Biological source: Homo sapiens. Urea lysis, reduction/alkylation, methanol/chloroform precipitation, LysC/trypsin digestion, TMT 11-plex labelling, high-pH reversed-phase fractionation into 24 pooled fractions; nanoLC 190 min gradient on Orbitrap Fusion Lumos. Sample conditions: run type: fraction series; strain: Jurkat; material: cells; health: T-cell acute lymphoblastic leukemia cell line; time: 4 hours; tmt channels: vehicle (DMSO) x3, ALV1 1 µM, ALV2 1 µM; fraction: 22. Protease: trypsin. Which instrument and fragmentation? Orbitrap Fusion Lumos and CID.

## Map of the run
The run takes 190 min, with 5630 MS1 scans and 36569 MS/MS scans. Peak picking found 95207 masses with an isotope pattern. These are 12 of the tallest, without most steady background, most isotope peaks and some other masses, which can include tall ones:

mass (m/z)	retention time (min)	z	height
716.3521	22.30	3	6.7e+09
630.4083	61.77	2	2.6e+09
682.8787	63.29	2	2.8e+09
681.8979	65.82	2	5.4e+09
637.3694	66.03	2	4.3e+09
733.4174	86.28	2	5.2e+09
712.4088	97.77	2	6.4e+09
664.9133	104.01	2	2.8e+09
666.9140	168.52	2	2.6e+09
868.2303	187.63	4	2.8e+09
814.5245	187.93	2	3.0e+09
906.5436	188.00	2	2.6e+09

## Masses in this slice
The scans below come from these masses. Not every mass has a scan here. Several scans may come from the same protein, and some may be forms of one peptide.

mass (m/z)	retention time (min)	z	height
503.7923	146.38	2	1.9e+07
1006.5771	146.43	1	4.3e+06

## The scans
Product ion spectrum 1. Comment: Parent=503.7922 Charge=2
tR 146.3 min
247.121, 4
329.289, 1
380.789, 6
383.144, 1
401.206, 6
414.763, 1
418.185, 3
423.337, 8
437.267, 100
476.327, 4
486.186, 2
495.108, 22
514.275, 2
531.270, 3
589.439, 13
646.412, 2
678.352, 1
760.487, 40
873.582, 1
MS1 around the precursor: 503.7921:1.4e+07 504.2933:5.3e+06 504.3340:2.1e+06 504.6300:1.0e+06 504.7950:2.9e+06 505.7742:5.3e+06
Annotated peaks: 247.121 is y2+ | 418.185 is y4+ | 531.270 is y5+ | 678.352 is y6+ | 646.412 is b4+
Rank 1: [TMT6plex]-VFLGNVE (confidence 0.90)

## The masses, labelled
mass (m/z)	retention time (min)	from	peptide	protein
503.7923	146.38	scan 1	[TMT6plex]-VFLGNVE	ELP1
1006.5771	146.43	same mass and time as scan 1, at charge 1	[TMT6plex]-VFLGNVE	ELP1